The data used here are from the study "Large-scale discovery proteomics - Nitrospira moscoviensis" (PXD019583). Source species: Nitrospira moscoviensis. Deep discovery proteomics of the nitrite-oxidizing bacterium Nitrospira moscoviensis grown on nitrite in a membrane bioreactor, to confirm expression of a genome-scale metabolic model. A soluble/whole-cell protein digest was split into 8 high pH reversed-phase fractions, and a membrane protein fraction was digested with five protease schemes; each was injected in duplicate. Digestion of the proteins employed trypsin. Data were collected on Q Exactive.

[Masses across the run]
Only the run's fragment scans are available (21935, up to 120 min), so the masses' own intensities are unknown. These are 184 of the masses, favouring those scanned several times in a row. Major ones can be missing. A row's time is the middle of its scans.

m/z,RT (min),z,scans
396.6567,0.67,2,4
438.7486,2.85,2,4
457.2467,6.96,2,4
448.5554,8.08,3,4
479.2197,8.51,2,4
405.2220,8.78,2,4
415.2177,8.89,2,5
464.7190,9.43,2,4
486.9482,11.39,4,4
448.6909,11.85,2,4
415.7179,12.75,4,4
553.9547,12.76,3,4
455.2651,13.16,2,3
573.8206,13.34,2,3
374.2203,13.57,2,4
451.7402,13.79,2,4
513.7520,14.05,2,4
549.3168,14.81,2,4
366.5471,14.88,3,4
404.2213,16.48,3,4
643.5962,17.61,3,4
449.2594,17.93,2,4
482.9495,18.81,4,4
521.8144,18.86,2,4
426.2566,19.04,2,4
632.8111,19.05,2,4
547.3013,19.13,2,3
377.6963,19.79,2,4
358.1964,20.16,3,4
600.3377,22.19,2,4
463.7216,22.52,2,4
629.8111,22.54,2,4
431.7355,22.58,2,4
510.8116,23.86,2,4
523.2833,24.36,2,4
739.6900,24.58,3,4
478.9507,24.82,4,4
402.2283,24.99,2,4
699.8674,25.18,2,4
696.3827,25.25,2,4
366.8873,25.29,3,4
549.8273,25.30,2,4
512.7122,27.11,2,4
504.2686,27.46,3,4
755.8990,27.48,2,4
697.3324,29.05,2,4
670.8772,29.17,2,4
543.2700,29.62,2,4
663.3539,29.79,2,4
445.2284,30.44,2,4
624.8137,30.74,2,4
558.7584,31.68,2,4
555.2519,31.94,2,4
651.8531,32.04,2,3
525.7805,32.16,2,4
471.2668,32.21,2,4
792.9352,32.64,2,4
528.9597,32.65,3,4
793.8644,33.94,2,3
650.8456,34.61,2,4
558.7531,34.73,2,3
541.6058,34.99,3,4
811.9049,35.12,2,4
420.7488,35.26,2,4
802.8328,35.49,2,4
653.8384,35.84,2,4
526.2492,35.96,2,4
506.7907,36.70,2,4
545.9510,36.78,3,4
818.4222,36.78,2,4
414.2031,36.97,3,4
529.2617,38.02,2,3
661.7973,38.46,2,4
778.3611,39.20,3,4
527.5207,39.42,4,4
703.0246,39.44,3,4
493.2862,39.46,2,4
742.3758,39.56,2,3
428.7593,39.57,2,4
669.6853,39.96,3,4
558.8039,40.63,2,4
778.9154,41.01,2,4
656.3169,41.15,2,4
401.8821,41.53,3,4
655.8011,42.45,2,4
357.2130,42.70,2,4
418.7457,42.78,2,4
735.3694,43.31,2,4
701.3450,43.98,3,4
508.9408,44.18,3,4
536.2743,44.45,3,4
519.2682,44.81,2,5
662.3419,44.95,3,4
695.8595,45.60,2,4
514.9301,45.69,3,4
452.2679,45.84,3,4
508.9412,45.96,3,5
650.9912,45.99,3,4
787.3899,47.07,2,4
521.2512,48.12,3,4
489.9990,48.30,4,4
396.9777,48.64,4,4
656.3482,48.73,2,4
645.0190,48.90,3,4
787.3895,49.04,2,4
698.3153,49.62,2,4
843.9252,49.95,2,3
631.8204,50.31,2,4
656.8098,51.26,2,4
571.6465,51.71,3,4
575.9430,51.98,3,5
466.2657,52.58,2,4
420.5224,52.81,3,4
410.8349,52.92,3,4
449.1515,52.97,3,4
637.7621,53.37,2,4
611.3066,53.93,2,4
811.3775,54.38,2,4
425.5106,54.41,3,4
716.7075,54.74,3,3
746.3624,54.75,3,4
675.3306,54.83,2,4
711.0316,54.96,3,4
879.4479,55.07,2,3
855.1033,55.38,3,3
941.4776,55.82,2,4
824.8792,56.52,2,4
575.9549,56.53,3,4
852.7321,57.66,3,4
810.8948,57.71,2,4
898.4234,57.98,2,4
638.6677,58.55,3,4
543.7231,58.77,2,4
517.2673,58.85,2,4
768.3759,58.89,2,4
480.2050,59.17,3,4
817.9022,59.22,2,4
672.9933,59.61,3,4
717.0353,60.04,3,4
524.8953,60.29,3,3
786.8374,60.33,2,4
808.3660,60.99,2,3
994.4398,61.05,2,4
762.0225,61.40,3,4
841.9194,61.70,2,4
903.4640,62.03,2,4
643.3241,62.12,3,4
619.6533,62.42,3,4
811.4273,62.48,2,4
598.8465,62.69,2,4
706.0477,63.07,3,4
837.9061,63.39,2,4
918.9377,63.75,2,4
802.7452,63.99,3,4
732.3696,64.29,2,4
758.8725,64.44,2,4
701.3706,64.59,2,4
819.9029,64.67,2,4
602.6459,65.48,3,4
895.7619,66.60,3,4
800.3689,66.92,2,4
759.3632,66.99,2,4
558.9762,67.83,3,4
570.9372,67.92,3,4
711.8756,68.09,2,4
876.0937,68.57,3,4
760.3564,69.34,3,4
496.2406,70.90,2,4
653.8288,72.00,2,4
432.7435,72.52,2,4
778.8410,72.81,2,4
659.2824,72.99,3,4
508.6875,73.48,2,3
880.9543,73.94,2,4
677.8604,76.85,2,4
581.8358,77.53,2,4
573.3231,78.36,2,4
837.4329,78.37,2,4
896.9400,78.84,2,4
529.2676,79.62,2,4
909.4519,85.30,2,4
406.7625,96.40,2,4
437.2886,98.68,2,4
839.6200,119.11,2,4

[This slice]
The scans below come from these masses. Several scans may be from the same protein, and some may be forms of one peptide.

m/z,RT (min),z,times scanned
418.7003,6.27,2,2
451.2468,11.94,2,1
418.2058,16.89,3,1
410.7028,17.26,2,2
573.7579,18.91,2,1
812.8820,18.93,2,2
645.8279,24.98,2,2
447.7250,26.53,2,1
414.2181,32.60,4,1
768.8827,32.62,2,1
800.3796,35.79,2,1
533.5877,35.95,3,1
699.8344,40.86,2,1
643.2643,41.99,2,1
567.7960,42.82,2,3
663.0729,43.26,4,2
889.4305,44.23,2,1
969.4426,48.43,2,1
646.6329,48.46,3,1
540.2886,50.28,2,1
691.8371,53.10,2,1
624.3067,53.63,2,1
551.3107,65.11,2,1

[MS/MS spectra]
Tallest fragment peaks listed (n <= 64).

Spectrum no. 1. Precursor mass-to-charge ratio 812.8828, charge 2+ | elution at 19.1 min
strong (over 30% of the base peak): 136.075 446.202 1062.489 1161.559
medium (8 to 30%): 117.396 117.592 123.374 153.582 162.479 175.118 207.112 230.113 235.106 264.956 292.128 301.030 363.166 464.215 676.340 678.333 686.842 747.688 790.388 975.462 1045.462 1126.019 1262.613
Peaks accounted for:
  136.075 Y immonium
  175.118 y(1)
  207.112 a(2)
  230.113 internal QT
  235.106 b(2)
  292.128 internal YQ
  363.166 b(3)
  446.202 b(4)-H2O
  464.215 b(4)
  676.340 y(6)
  686.842 y(13)-H2O²⁺
  790.388 y(7)
  975.462 y(9)
  1045.462 y(10)-NH3
  1062.489 y(10)
  1161.559 y(11)
  1262.613 y(12)
Likeliest peptide: AYQTVSGQNSNNSVR
Certainty: 99%
Competing matches: -
Protein: Vitamin B12-dependent ribonucleotide reductase (nrdJ, A0A0K2GCN6)

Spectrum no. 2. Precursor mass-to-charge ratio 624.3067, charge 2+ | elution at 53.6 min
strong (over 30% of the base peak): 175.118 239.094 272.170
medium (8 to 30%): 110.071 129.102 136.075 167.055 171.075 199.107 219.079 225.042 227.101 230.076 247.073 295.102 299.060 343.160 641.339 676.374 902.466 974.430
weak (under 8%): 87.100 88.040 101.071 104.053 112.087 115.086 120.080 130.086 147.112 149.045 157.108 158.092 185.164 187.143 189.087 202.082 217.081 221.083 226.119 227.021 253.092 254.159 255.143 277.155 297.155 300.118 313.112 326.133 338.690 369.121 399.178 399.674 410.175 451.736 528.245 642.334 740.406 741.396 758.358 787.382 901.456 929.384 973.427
Peaks accounted for:
  88.040 a(1)
  101.071 Q immonium
  104.053 M immonium
  112.087 R-NH3 immonium
  136.075 Y immonium
  157.108 y(1)-H2O
  158.092 y(1)-NH3
  175.118 y(1)
  219.079 a(2)
  247.073 b(2)
  338.690 y(5)²⁺
  451.736 y(7)²⁺
  676.374 y(5)
  902.466 y(7)
Likeliest peptide: DMVPEPYIQR
Certainty: 90%
Competing matches: -
Protein: Vitamin B12-dependent ribonucleotide reductase (nrdJ, A0A0K2GCN6)

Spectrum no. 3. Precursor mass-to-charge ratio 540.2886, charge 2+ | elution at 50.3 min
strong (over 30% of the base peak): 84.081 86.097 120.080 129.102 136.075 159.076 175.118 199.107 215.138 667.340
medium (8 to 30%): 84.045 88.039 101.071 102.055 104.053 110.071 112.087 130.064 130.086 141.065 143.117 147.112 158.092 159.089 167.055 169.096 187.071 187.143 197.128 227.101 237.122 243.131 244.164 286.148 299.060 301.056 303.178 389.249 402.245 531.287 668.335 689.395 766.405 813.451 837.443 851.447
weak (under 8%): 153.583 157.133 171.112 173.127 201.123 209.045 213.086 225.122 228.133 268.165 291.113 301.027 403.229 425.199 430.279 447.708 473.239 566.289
Peaks accounted for:
  84.045 E-H2O immonium
  86.097 L/I immonium
  88.039 D immonium
  102.055 a(1)
  112.087 R-NH3 immonium
  136.075 Y immonium
  158.092 y(1)-NH3
  175.118 y(1)
  215.138 a(2)
  225.122 b(2)-H2O
  243.131 b(2)
  403.229 y(3)
  531.287 precursor-H2O²⁺
  566.289 y(4)
  667.340 y(5)
  766.405 y(6)
  837.443 y(7)
Likeliest peptide: ELAVTYLDR
Certainty: 99%
Competing matches: -
Protein: Vitamin B12-dependent ribonucleotide reductase (nrdJ, A0A0K2GCN6)

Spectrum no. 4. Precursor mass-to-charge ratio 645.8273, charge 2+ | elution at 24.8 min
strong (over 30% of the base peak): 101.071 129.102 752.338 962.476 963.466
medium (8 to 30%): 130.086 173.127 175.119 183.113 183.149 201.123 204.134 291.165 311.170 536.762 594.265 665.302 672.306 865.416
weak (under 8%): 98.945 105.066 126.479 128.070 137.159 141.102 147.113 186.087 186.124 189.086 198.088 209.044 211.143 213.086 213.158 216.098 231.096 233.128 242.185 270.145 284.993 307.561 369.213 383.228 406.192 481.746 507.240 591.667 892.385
Peaks accounted for:
  101.071 Q immonium
  129.102 y(1)-H2O
  130.086 y(1)-NH3
  147.113 y(1)
  173.127 a(2)
  183.113 b(2)-H2O
  183.149 internal PL-CO
  186.124 y(2)-H2O
  189.086 internal ST
  198.088 internal SQ-H2O
  201.123 b(2)
  204.134 y(2)
  211.143 internal PL
  216.098 internal SQ
  291.165 y(3)
  311.170 b(3)-H2O
  369.213 internal PLSA
  406.192 y(4)
  481.746 y(10)²⁺
  507.240 y(5)
  536.762 y(11)-H2O²⁺
  594.265 y(6)
  665.302 y(7)
  752.338 y(8)
  865.416 y(9)
  962.476 y(10)
Likeliest peptide: LSQPLSASTDSGK
Certainty: 99%
Competing matches: -
Protein: Vitamin B12-dependent ribonucleotide reductase (nrdJ, A0A0K2GCN6)

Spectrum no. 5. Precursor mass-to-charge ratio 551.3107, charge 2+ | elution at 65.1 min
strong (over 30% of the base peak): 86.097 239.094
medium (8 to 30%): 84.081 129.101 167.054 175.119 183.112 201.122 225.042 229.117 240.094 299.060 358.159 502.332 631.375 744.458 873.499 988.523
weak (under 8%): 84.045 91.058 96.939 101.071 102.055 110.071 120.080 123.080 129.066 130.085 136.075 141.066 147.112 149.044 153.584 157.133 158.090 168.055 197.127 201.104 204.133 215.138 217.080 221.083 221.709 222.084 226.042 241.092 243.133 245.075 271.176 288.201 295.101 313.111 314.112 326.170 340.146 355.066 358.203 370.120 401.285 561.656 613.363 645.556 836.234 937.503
Peaks accounted for:
  84.045 E-H2O immonium
  86.097 L/I immonium
  102.055 E immonium
  158.090 y(1)-NH3
  175.119 y(1)
  197.127 internal TL-H2O
  201.122 a(2)
  215.138 internal TL
  217.080 internal DE-CO
  229.117 b(2)
  243.133 internal EL
  245.075 internal DE
  271.176 y(2)-NH3
  288.201 y(2)
  340.146 b(3)-H2O
  358.159 b(3)
  401.285 y(3)
  502.332 y(4)
  613.363 y(5)-H2O
  631.375 y(5)
  744.458 y(6)
  873.499 y(7)
  988.523 y(8)
Likeliest peptide: IDELETLIR
Certainty: 99%
Competing matches: -
Protein: Putative Tn7-like transposition protein C (NITMOv2_0118, A0A0K2G6J0)

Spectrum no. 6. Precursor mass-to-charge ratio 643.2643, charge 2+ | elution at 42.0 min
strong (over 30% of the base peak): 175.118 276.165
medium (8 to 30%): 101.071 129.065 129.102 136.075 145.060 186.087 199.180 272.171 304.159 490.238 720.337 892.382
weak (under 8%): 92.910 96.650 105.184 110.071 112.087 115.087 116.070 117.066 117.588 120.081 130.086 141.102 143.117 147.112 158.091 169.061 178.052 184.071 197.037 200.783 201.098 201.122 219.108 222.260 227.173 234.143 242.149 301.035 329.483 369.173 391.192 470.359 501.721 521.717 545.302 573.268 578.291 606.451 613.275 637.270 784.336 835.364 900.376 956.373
Peaks accounted for:
  101.071 Q immonium
  112.087 R-NH3 immonium
  117.066 a(2)
  120.081 F immonium
  145.060 b(2)
  158.091 y(1)-NH3
  175.118 y(1)
  184.071 b(3)-H2O
  304.159 y(2)
  490.238 y(3)
  637.270 y(4)
  720.337 y(5)-CH4SO
  784.336 y(5)
  835.364 y(6)-CH4SO
Likeliest peptide: GSGQGDFM(+15.99)WER
Certainty: 99%
Competing matches: -
Protein: Putative Tn7-like transposition protein C (NITMOv2_0118, A0A0K2G6J0)

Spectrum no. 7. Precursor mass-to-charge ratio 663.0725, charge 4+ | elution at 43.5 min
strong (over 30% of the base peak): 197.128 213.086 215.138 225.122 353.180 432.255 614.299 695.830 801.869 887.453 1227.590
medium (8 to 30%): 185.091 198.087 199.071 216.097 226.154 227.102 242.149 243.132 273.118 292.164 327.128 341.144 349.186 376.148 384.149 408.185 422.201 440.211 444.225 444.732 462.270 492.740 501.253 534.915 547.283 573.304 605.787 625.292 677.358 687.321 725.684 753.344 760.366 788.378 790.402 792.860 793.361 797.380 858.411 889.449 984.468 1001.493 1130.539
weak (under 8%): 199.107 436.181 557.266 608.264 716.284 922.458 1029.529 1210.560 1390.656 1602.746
Peaks accounted for: none made
Likeliest peptide: unassigned

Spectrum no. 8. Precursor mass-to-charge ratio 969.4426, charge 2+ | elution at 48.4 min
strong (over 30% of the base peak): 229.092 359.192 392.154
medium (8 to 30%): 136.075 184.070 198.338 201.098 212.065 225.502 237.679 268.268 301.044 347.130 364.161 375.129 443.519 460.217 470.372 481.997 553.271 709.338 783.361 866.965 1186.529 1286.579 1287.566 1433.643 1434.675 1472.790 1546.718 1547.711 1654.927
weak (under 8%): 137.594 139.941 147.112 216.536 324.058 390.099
Peaks accounted for:
  136.075 Y immonium
  147.112 y(1)
  201.098 a(2)
  212.065 b(2)-NH3
  229.092 b(2)
  359.192 y(3)
  364.161 a(3)
  375.129 b(3)-NH3
  392.154 b(3)
  553.271 y(5)
  783.361 y(7)
  1286.579 y(12)
  1433.643 y(13)
  1546.718 y(14)
  1547.711 y(14) isotope
Likeliest peptide: NNYLFTSESVTEGHPDK
Certainty: 99%
Competing matches: -
Protein: S-adenosylmethionine synthase (metK, A0A0K2G880)

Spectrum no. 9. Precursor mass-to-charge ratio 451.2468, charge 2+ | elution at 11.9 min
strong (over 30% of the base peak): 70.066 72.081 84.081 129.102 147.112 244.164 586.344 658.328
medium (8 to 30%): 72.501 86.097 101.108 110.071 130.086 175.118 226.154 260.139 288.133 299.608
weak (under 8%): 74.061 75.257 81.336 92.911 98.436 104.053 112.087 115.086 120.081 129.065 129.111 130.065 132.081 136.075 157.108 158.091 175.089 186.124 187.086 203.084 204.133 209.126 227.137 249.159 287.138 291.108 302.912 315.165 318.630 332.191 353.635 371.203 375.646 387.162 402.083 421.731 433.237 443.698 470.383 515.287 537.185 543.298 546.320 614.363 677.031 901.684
Peaks accounted for:
  70.066 P immonium
  72.081 V immonium
  74.061 a(1)
  84.081 K-NH3 immonium
  101.108 K immonium
  112.087 R-NH3 immonium
  129.102 y(1)-H2O
  130.086 y(1)-NH3
  147.112 y(1)
  226.154 y(2)-H2O
  227.137 y(2)-NH3
  244.164 y(2)
  260.139 a(2)
  288.133 b(2)
  371.203 internal VRD
  515.287 y(4)
  543.298 b(4)
  614.363 y(5)
  658.328 b(5)
Likeliest peptide: TWVRDPK
Certainty: 98%
Competing matches: -
Protein: HEAT repeat domain-containing protein (NITMOv2_4500, A0A0K2GJ22)
Looks chimeric with: M(+15.99)HDHVAVITGGAK (3+), giving y(4) 332.191, y(5) 433.237, b(4) 537.185, y(6) 546.320

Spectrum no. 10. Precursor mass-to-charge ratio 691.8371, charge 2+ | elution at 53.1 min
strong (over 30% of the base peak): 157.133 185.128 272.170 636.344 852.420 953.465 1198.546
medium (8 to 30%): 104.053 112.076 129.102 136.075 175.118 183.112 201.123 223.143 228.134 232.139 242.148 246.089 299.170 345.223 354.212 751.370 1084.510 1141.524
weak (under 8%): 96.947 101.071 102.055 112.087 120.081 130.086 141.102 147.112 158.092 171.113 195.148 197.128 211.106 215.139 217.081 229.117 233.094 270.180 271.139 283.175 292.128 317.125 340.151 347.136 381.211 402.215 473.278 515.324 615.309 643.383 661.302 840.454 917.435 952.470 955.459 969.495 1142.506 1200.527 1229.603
Peaks accounted for:
  101.071 Q immonium
  104.053 M immonium
  112.087 R-NH3 immonium
  136.075 Y immonium
  157.133 a(2)
  158.092 y(1)-NH3
  171.113 internal LG
  175.118 y(1)
  185.128 b(2)
  217.081 internal TD
  228.134 internal LGG
  232.139 y(2)
  233.094 internal MT
  242.148 b(3)
  246.089 internal GGM
  292.128 internal YQ
  299.170 b(4)
  345.223 y(3)
  347.136 internal GGMT
  473.278 y(4)
  636.344 y(5)
  751.370 y(6)
  852.420 y(7)
  953.465 y(8)
  1084.510 y(9)
  1141.524 y(10)
  1198.546 y(11)
Likeliest peptide: ALGGMTTDYQIGR
Certainty: 99%
Competing matches: -
Protein: HEAT repeat domain-containing protein (NITMOv2_4500, A0A0K2GJ22)

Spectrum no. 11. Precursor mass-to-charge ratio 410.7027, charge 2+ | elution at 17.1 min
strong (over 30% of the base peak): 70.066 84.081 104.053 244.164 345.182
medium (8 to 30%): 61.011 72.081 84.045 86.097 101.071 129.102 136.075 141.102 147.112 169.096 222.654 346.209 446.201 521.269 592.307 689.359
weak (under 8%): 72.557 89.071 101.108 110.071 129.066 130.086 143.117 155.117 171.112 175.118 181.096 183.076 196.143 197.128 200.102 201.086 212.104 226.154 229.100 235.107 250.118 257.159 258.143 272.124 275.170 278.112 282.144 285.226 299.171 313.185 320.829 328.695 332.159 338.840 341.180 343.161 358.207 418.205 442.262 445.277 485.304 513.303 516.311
Peaks accounted for:
  70.066 P immonium
  84.081 K-NH3 immonium
  101.108 K immonium
  104.053 M immonium
  129.102 y(1)-H2O
  130.086 y(1)-NH3
  136.075 Y immonium
  141.102 internal PA-CO
  147.112 y(1)
  169.096 internal PA
  212.104 internal NP
  226.154 y(2)-H2O
  229.100 b(2)
  235.107 internal AY
  244.164 y(2)
  250.118 internal YN-CO
  278.112 internal YN
  332.159 internal PAY
  341.180 y(3)-NH3
  345.182 y(6)²⁺
  358.207 y(3)
  446.201 internal PAYN
  521.269 y(4)
  592.307 y(5)
  689.359 y(6)
Likeliest peptide: MPAYNPK
Certainty: 99%
Competing matches: -
Protein: Putative Tn7-like transposition protein C (NITMOv2_0118, A0A0K2G6J0)

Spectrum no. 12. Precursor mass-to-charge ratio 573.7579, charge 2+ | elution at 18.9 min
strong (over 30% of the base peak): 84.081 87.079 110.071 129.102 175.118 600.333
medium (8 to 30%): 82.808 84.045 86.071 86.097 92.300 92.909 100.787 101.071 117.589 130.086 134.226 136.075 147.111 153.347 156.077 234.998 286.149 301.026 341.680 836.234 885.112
Peaks accounted for: none made
Likeliest peptide: no peptide assigned

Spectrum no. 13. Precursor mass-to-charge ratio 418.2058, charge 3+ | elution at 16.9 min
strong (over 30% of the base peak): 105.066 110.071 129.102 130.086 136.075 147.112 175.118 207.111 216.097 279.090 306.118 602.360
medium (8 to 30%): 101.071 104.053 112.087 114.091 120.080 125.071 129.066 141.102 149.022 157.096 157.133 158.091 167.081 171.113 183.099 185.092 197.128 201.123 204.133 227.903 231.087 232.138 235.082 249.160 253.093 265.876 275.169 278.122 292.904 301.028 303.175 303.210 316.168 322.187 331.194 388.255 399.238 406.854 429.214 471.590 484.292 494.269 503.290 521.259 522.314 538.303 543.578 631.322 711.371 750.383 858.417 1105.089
Peaks accounted for:
  110.071 H immonium
  112.087 R-NH3 immonium
  136.075 Y immonium
  158.091 y(1)-NH3
  175.118 y(1)
  316.168 y(5)²⁺
  429.214 y(7)²⁺
  494.269 y(4)
  521.259 y(9)²⁺
  631.322 y(5)
Likeliest peptide: NPPSPEHGVYR
Certainty: 98%
Competing matches: -
Protein: Sulfatase-modifying factor enzyme-like domain-containing protein (NITMOv2_3646, A0A0K2GGF1)

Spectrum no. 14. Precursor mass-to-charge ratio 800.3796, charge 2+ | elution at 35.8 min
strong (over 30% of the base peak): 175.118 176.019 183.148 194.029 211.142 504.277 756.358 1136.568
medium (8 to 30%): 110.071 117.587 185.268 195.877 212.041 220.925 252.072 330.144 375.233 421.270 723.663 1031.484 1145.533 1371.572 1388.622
Peaks accounted for:
  110.071 H immonium
  175.118 y(1)
  183.148 a(2)
  211.142 b(2)
  375.233 y(3)
  504.277 y(4)
  756.358 y(6)
  1031.484 y(8)
  1145.533 y(9)
  1371.572 y(11)-NH3
  1388.622 y(11)
Likeliest peptide: PIENNFQHDELSR isolated at M+1
Certainty: 99%
Competing matches: -
Protein: Uncharacterized protein (NITMOv2_4505, A0A0K2GJ28)

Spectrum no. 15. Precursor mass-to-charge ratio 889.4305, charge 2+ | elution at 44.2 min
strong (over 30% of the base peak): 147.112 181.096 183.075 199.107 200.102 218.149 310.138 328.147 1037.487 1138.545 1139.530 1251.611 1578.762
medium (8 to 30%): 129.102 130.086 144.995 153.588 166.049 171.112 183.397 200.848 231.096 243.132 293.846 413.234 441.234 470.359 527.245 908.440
Peaks accounted for:
  129.102 y(1)-H2O
  130.086 y(1)-NH3
  147.112 y(1)
  171.112 internal PT-CO
  181.096 internal PT-H2O
  183.075 b(2)-NH3
  199.107 internal PT
  200.102 b(2)
  218.149 y(2)
  231.096 internal TE
  243.132 internal EI
  310.138 internal PTE-H2O
  328.147 internal PTE
  441.234 internal PTEI
  527.245 b(5)
  908.440 y(9)
  1037.487 y(10)
  1138.545 y(11)
  1251.611 y(12)
  1578.762 y(15)
Likeliest peptide: AQPTEITENSSSMAIAK
Certainty: 90%
Competing matches: -
Protein: Methyltransferase type 11 domain-containing protein (NITMOv2_3505, A0A0K2GH13)

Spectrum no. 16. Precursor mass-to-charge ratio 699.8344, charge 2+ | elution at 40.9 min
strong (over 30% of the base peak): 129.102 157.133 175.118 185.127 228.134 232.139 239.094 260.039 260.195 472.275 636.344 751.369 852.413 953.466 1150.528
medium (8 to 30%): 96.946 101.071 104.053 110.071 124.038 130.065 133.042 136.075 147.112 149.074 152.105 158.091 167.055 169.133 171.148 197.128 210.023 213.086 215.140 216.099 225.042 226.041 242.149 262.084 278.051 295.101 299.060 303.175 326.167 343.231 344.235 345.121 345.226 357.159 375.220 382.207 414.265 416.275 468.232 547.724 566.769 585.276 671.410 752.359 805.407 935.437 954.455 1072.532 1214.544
Against scan 10, the neutral mass is about 15.99 Da heavier. The peaks in common include scan 10's b(3), y(1), y(2), y(3), y(5), y(6), y(7) and y(8). Moved by the same mass: that scan's y(11) to 1214.544.
Peaks accounted for:
  101.071 Q immonium
  104.053 M immonium
  136.075 Y immonium
  157.133 a(2)
  158.091 y(1)-NH3
  175.118 y(1)
  185.127 b(2)
  228.134 internal LGG
  232.139 y(2)
  242.149 b(3)
  262.084 internal GGM(+15.99)
  345.226 y(3)
  382.207 b(5)-CH4SO
  468.232 y(8)-H2O²⁺
  636.344 y(5)
  751.369 y(6)
  852.413 y(7)
  953.466 y(8)
  1214.544 y(11)
Likeliest peptide: ALGGM(+15.99)TTDYQIGR
Certainty: 99%
Competing matches: -
Protein: HEAT repeat domain-containing protein (NITMOv2_4500, A0A0K2GJ22)

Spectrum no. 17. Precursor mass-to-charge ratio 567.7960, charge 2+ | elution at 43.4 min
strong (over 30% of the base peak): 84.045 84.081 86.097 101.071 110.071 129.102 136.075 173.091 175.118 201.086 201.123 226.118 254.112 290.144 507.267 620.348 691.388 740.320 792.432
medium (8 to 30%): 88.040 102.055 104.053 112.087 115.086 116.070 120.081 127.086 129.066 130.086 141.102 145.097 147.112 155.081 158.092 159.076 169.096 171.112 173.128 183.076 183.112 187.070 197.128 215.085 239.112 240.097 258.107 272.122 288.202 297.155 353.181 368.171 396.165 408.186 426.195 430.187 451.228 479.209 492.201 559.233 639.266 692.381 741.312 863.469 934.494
Peaks accounted for:
  84.045 E-H2O immonium
  86.097 L/I immonium
  101.071 Q immonium
  102.055 a(1)
  112.087 R-NH3 immonium
  120.081 F immonium
  158.092 y(1)-NH3
  171.112 internal LG
  173.091 a(2)
  175.118 y(1)
  183.076 b(2)-H2O
  201.086 b(2)
  254.112 b(3)-H2O
  272.122 b(3)
  426.195 b(5)-H2O
  507.267 y(4)
  620.348 y(5)
  691.388 y(6)
  792.432 y(7)
  863.469 y(8)
Likeliest peptide: EAAATALGQFR
Certainty: 99%
Competing matches: -
Protein: HEAT repeat domain-containing protein (NITMOv2_4500, A0A0K2GJ22)

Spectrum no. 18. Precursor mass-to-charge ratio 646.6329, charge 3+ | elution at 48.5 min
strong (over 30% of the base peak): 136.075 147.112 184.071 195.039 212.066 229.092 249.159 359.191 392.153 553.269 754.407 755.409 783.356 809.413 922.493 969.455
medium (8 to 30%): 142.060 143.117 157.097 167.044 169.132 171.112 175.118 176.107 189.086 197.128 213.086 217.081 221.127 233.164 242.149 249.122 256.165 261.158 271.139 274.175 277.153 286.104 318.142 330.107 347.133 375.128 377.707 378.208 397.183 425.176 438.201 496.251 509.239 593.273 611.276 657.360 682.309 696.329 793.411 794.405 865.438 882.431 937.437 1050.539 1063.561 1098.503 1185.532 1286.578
The same neutral mass as scan 8, in a different charge state and at about the same time. Shared peaks include that scan's b(2), b(3), y(1), y(3), y(5), y(7) and y(12).
Peaks accounted for:
  136.075 Y immonium
  147.112 y(1)
  189.086 internal TS
  212.066 b(2)-NH3
  213.086 internal PD
  217.081 internal SE
  221.127 internal FT-CO
  229.092 b(2)
  233.164 internal LF-CO
  249.122 internal FT
  249.159 internal YL-CO
  261.158 internal LF
  277.153 internal YL
  359.191 y(3)
  375.128 b(3)-NH3
  392.153 b(3)
  425.176 internal TEGH
  496.251 y(4)
  553.269 y(5)
  593.273 y(11)²⁺
  682.309 y(6)
  783.356 y(7)
  882.431 y(8)
  969.455 y(9)
  1098.503 y(10)
  1185.532 y(11)
  1286.578 y(12)
Likeliest peptide: NNYLFTSESVTEGHPDK
Certainty: 99%
Competing matches: -
Protein: S-adenosylmethionine synthase (metK, A0A0K2G880)

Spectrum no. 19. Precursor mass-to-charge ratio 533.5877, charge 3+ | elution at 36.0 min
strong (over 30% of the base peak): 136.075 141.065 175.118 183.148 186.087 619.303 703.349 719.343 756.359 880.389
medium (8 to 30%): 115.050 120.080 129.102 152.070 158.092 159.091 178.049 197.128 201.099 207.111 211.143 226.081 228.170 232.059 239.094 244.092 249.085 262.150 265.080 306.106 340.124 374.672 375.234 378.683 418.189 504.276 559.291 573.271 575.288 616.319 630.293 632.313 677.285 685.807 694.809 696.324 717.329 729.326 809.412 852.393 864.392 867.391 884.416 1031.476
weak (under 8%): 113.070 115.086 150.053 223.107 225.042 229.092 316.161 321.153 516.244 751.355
Peaks accounted for:
  120.080 F immonium
  158.092 y(1)-NH3
  175.118 y(1)
  183.148 a(2)
  211.143 b(2)
  262.150 y(2)
  375.234 y(3)
  378.683 y(6)²⁺
  504.276 y(4)
  516.244 y(8)²⁺
  573.271 y(9)²⁺
  619.303 y(5)
  630.293 y(10)²⁺
  685.807 y(11)-H2O²⁺
  694.809 y(11)²⁺
  751.355 y(12)²⁺
  756.359 y(6)
  867.391 y(7)-NH3
  884.416 y(7)
  1031.476 y(8)
Likeliest peptide: PIENNFQHDELSR
Certainty: 99%
Competing matches: -
Protein: Uncharacterized protein (NITMOv2_4505, A0A0K2GJ28)

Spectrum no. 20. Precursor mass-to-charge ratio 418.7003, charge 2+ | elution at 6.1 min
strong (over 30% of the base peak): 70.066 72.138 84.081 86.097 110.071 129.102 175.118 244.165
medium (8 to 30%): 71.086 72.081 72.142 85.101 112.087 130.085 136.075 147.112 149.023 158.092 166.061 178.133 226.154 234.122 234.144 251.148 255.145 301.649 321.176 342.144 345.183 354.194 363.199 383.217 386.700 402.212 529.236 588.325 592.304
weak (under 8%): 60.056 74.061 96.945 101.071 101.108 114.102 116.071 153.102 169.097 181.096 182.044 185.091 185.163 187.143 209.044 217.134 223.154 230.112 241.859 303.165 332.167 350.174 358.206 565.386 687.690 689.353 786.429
Compared with scan 11, this peptide measures about 16.00 Da heavier. Shared peaks include that scan's y(1), y(2), y(3), y(5), y(6) and y(6)²⁺.
Peaks accounted for:
  70.066 P immonium
  84.081 K-NH3 immonium
  101.108 K immonium
  129.102 y(1)-H2O
  130.085 y(1)-NH3
  136.075 Y immonium
  147.112 y(1)
  181.096 b(2)-CH4SO
  226.154 y(2)-H2O
  244.165 y(2)
  345.183 y(6)²⁺
  358.206 y(3)
  386.700 precursor-CH4SO²⁺
  529.236 b(5)-CH4SO
  592.304 y(5)
  689.353 y(6)
Likeliest peptide: M(+15.99)PAYNPK
Certainty: 98%
Competing matches: -
Protein: Putative Tn7-like transposition protein C (NITMOv2_0118, A0A0K2G6J0)

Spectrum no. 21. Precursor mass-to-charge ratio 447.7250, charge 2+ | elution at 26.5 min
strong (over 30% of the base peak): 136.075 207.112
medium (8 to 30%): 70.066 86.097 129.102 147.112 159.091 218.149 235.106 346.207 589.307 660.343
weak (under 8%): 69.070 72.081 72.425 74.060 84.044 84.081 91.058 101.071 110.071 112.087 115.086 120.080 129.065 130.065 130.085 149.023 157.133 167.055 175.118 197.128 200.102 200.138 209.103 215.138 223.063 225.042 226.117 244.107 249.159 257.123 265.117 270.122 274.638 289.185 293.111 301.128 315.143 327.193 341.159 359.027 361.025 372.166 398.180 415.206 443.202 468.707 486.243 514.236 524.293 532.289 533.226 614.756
Peaks accounted for:
  84.081 K-NH3 immonium
  101.071 internal AG-CO
  129.065 internal AG
  129.102 y(1)-H2O
  130.085 y(1)-NH3
  136.075 Y immonium
  147.112 y(1)
  159.091 W immonium
  200.102 internal GAA
  200.138 y(2)-H2O
  207.112 a(2)
  218.149 y(2)
  235.106 b(2)
  244.107 internal GW
  289.185 y(3)
  301.128 internal GWG
  315.143 internal AGW
  346.207 y(4)
  372.166 internal AGWG
  532.289 y(5)
  589.307 y(6)
  660.343 y(7)
Likeliest peptide: AYAGWGAAK
Certainty: 99%
Competing matches: -
Protein: HEAT repeat domain-containing protein (NITMOv2_4500, A0A0K2GJ22)

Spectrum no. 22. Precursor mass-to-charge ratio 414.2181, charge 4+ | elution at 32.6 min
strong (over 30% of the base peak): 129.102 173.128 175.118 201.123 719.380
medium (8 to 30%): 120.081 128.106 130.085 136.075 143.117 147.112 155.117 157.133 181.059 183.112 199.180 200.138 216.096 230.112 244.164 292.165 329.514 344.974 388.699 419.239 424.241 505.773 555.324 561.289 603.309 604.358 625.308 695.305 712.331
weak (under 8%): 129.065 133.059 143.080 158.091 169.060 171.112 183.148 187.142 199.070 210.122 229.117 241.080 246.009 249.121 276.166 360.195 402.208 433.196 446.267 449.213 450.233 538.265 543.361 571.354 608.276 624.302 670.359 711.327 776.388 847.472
Peaks accounted for:
  120.081 F immonium
  136.075 Y immonium
  158.091 y(1)-NH3
  175.118 y(1)
  199.070 b(2)-NH3
  210.122 y(3)²⁺
  216.096 b(2)
  360.195 y(6)²⁺
  402.208 y(3)-NH3
  419.239 y(3)
  424.241 y(7)²⁺
  505.773 y(8)²⁺
  561.289 y(9)-H2O²⁺
  604.358 y(5)
  670.359 y(11)²⁺
  719.380 y(6)
  847.472 y(7)
Likeliest peptide: SQVTVEYKN(+0.98)GKPFR
Certainty: 99%
Competing matches: -
Protein: S-adenosylmethionine synthase (metK, A0A0K2G880)

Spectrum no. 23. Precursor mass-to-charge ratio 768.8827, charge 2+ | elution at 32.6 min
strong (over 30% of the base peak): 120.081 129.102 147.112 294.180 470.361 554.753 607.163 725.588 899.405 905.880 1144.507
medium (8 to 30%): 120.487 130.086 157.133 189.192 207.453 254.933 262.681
Peaks accounted for:
  120.081 F immonium
  129.102 y(1)-H2O
  130.086 y(1)-NH3
  147.112 y(1)
  294.180 y(2)
  899.405 b(8)
  1144.507 b(11)
Likeliest peptide: SSEIRNPDGSTVFK
Certainty: 90%
Competing matches: -
Protein: Vitamin B12-dependent ribonucleotide reductase (nrdJ, A0A0K2GCN6)

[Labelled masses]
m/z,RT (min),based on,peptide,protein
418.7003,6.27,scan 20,M(+15.99)PAYNPK,Putative Tn7-like transposition protein C (A0A0K2G6J0)
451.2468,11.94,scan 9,TWVRDPK,HEAT repeat domain-containing protein (A0A0K2GJ22)
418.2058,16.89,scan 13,NPPSPEHGVYR,Sulfatase-modifying factor enzyme-like domain-containing protein (A0A0K2GGF1)
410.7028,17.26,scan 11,MPAYNPK,Putative Tn7-like transposition protein C (A0A0K2G6J0)
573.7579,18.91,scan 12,no label,-
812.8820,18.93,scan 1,AYQTVSGQNSNNSVR,nrdJ
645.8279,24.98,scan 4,LSQPLSASTDSGK,nrdJ
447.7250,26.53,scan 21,AYAGWGAAK,HEAT repeat domain-containing protein (A0A0K2GJ22)
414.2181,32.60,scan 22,SQVTVEYKN(+0.98)GKPFR,metK
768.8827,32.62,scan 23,SSEIRNPDGSTVFK,nrdJ
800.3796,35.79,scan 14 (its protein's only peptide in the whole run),PIENNFQHDELSR isolated at M+1,Uncharacterized protein (A0A0K2GJ28) (rests on one peptide)
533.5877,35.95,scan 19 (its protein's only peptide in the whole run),PIENNFQHDELSR,Uncharacterized protein (A0A0K2GJ28) (rests on one peptide)
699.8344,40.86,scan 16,ALGGM(+15.99)TTDYQIGR,HEAT repeat domain-containing protein (A0A0K2GJ22)
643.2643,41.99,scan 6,GSGQGDFM(+15.99)WER,Putative Tn7-like transposition protein C (A0A0K2G6J0)
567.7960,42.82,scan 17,EAAATALGQFR,HEAT repeat domain-containing protein (A0A0K2GJ22)
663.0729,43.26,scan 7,no label,-
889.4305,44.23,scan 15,AQPTEITENSSSMAIAK,Methyltransferase type 11 domain-containing protein (A0A0K2GH13)
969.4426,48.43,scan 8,NNYLFTSESVTEGHPDK,metK
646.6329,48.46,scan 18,NNYLFTSESVTEGHPDK,metK
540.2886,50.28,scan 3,ELAVTYLDR,nrdJ
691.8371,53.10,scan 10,ALGGMTTDYQIGR,HEAT repeat domain-containing protein (A0A0K2GJ22)
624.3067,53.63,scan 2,DMVPEPYIQR,nrdJ
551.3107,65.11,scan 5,IDELETLIR,Putative Tn7-like transposition protein C (A0A0K2G6J0)

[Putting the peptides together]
- Scans 1, 2, 3, 4 and 23: 5 peptides of Vitamin B12-dependent ribonucleotide reductase (nrdJ, A0A0K2GCN6). These scans cover residues 24-37, 340-349, 374-388, 904-916 and 1048-1056 of its 1176 residues.
- Scans 5, 6, 11 and 20: 3 peptides of Putative Tn7-like transposition protein C (NITMOv2_0118, A0A0K2G6J0). These scans cover residues 54-60, 120-128 and 301-311 of its 530 residues.
- Scans 8, 18 and 22: 2 peptides of S-adenosylmethionine synthase (metK, A0A0K2G880). These scans cover residues 3-19 and 163-176 of its 382 residues.
- Scans 9, 10, 16, 17 and 21: 4 peptides of HEAT repeat domain-containing protein (NITMOv2_4500, A0A0K2GJ22). These scans cover residues 52-60, 210-229 and 323-333 of its 454 residues.